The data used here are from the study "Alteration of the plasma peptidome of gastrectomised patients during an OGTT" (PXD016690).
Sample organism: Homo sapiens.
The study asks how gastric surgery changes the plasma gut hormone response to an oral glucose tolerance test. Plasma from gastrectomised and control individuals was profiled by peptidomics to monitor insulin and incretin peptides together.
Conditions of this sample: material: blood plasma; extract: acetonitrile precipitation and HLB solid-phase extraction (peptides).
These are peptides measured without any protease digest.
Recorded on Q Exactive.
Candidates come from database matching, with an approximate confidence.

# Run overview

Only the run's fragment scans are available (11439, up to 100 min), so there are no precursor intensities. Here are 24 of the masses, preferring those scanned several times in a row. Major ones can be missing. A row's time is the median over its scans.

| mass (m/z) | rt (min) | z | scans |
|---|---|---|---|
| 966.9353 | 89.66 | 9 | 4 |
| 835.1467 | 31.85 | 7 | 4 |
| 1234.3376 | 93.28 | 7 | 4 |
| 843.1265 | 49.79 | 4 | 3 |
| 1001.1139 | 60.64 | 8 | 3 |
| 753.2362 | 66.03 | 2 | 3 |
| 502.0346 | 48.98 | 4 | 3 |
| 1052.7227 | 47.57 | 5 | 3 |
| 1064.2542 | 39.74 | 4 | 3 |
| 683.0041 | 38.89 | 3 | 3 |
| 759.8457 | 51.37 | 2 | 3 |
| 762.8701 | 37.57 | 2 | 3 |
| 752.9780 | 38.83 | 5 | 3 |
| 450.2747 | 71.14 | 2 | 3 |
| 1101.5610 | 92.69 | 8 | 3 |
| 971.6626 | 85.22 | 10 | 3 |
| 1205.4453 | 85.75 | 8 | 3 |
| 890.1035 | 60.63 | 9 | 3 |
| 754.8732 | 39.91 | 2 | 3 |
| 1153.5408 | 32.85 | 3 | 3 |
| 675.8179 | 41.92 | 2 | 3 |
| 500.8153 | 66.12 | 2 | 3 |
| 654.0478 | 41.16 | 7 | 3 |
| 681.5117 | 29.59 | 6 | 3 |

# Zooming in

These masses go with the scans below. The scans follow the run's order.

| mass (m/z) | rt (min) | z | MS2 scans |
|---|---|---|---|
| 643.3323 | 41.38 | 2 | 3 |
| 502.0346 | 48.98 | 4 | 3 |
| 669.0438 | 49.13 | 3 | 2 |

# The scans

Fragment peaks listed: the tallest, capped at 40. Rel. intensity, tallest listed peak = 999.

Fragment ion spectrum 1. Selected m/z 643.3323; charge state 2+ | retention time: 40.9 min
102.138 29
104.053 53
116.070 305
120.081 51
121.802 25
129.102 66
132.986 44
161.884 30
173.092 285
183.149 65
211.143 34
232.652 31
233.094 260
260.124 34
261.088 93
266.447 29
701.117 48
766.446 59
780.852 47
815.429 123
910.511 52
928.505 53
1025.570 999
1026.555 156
Candidate peptides: {"MEPLGRQLTSGP": "99%"}
Peak labels: 116.070: y1; 173.092: y2; 260.124: y3; 815.429: y8; 928.505: y9; 1025.570: y10; 261.088: b2; 1026.555: b9; 910.511: y9-H2O; 233.094: a2; 183.149: internal PL-CO; 211.143: internal PL; 104.053: M immonium

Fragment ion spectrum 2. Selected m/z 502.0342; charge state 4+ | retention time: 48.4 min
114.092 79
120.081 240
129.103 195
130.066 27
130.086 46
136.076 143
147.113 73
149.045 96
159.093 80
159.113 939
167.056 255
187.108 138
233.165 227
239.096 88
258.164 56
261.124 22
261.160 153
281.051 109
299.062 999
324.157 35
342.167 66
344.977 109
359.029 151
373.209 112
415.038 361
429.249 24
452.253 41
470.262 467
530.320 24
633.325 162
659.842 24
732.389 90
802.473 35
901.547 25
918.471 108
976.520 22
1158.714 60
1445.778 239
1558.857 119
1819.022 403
Candidate peptides: {"SVFLIKGDKVWVYPPEK": "99%"}
Peak labels: 147.113: y1; 373.209: y3; 470.262: y4; 633.325: y5; 732.389: y6; 918.471: y7; 1445.778: y12; 1558.857: y13; 1819.022: y15; 187.108: b2; 129.103: y1-H2O; 130.086: y1-NH3; 130.066: y2-NH3++; 452.253: y4-H2O; 429.249: b4-H2O; 159.113: a2; 233.165: internal FL-CO; 261.124: internal YP; 261.160: internal FL; 324.157: internal PPE; 120.081: F immonium; 136.076: Y immonium; 159.093: W immonium

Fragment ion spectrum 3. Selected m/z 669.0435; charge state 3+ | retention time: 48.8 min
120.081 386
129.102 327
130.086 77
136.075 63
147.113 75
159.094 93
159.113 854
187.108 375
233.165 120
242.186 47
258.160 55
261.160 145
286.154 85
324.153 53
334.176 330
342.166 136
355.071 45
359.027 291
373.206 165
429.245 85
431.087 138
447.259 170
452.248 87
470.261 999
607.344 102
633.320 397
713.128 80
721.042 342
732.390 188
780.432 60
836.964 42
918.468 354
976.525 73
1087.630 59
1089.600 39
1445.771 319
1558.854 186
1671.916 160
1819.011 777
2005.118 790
Same neutral mass as scan 2, at another charge and at about the same time. The peaks in common include that scan's y3, y4, y5, y6, y7, y12, y13 and y15.
Candidate peptides: {"SVFLIKGDKVWVYPPEK": "99%"}
Peak labels: 147.113: y1; 373.206: y3; 470.261: y4; 633.320: y5; 732.390: y6; 918.468: y7; 1445.771: y12; 1558.854: y13; 1819.011: y15; 187.108: b2; 334.176: b3; 447.259: b4; 129.102: y1-H2O; 130.086: y1-NH3; 452.248: y4-H2O; 429.245: b4-H2O; 159.113: a2; 2005.118: prec; 233.165: internal FL-CO; 242.186: internal IK; 258.160: internal VW-CO; 261.160: internal FL; 286.154: internal VW; 324.153: internal PPE; 120.081: F immonium; 136.075: Y immonium; 159.094: W immonium

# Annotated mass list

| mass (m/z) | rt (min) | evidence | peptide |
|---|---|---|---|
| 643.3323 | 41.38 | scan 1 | MEPLGRQLTSGP |
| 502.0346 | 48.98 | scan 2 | SVFLIKGDKVWVYPPEK |
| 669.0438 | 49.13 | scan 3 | SVFLIKGDKVWVYPPEK |